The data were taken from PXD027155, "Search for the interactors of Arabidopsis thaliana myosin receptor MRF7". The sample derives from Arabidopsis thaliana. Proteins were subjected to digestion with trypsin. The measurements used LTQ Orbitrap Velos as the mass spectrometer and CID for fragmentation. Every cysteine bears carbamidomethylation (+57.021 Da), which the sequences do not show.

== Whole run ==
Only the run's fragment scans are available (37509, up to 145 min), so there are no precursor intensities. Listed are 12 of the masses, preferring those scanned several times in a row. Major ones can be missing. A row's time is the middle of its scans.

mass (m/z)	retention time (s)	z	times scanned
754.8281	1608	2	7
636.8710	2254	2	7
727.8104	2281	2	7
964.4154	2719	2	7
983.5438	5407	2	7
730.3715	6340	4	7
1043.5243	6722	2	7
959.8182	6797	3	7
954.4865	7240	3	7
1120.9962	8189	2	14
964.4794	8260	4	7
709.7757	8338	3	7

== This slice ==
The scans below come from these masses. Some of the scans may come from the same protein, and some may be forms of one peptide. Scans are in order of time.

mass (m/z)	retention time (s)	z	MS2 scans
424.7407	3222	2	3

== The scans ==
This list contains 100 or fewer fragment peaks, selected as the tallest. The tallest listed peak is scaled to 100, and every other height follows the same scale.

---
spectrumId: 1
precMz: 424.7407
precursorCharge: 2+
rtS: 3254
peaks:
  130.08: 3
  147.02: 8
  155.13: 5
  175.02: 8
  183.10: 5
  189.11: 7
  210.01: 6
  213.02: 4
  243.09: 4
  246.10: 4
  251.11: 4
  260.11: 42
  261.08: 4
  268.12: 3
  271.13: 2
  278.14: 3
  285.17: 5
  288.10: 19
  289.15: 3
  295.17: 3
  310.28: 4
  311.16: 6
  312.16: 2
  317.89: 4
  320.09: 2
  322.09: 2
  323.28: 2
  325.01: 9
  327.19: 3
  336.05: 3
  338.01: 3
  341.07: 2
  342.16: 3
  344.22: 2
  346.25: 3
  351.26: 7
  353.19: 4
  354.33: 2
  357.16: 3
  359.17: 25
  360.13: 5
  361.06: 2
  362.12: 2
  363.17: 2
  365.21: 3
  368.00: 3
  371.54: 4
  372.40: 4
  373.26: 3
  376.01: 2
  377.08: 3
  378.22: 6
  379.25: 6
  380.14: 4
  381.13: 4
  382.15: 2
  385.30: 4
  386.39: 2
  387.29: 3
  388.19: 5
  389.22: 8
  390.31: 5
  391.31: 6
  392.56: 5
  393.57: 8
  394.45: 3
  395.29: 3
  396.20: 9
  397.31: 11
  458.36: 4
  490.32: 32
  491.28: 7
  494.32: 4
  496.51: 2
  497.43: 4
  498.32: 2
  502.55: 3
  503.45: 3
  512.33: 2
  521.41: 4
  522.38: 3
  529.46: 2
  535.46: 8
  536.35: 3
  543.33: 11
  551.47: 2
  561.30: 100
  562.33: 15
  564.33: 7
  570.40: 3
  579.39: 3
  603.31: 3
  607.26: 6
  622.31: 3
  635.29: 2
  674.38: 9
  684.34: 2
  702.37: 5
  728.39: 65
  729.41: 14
Proposed sequence: NMIVLMK - 40%
Peak assignments:
y4 490.32
b3 359.17
a6 674.38
b6 702.37
b2 246.10
y1-17 130.08
b3-17 342.16
b6-18 684.34

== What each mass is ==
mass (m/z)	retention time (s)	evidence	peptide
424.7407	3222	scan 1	NMIVLMK (only a guess)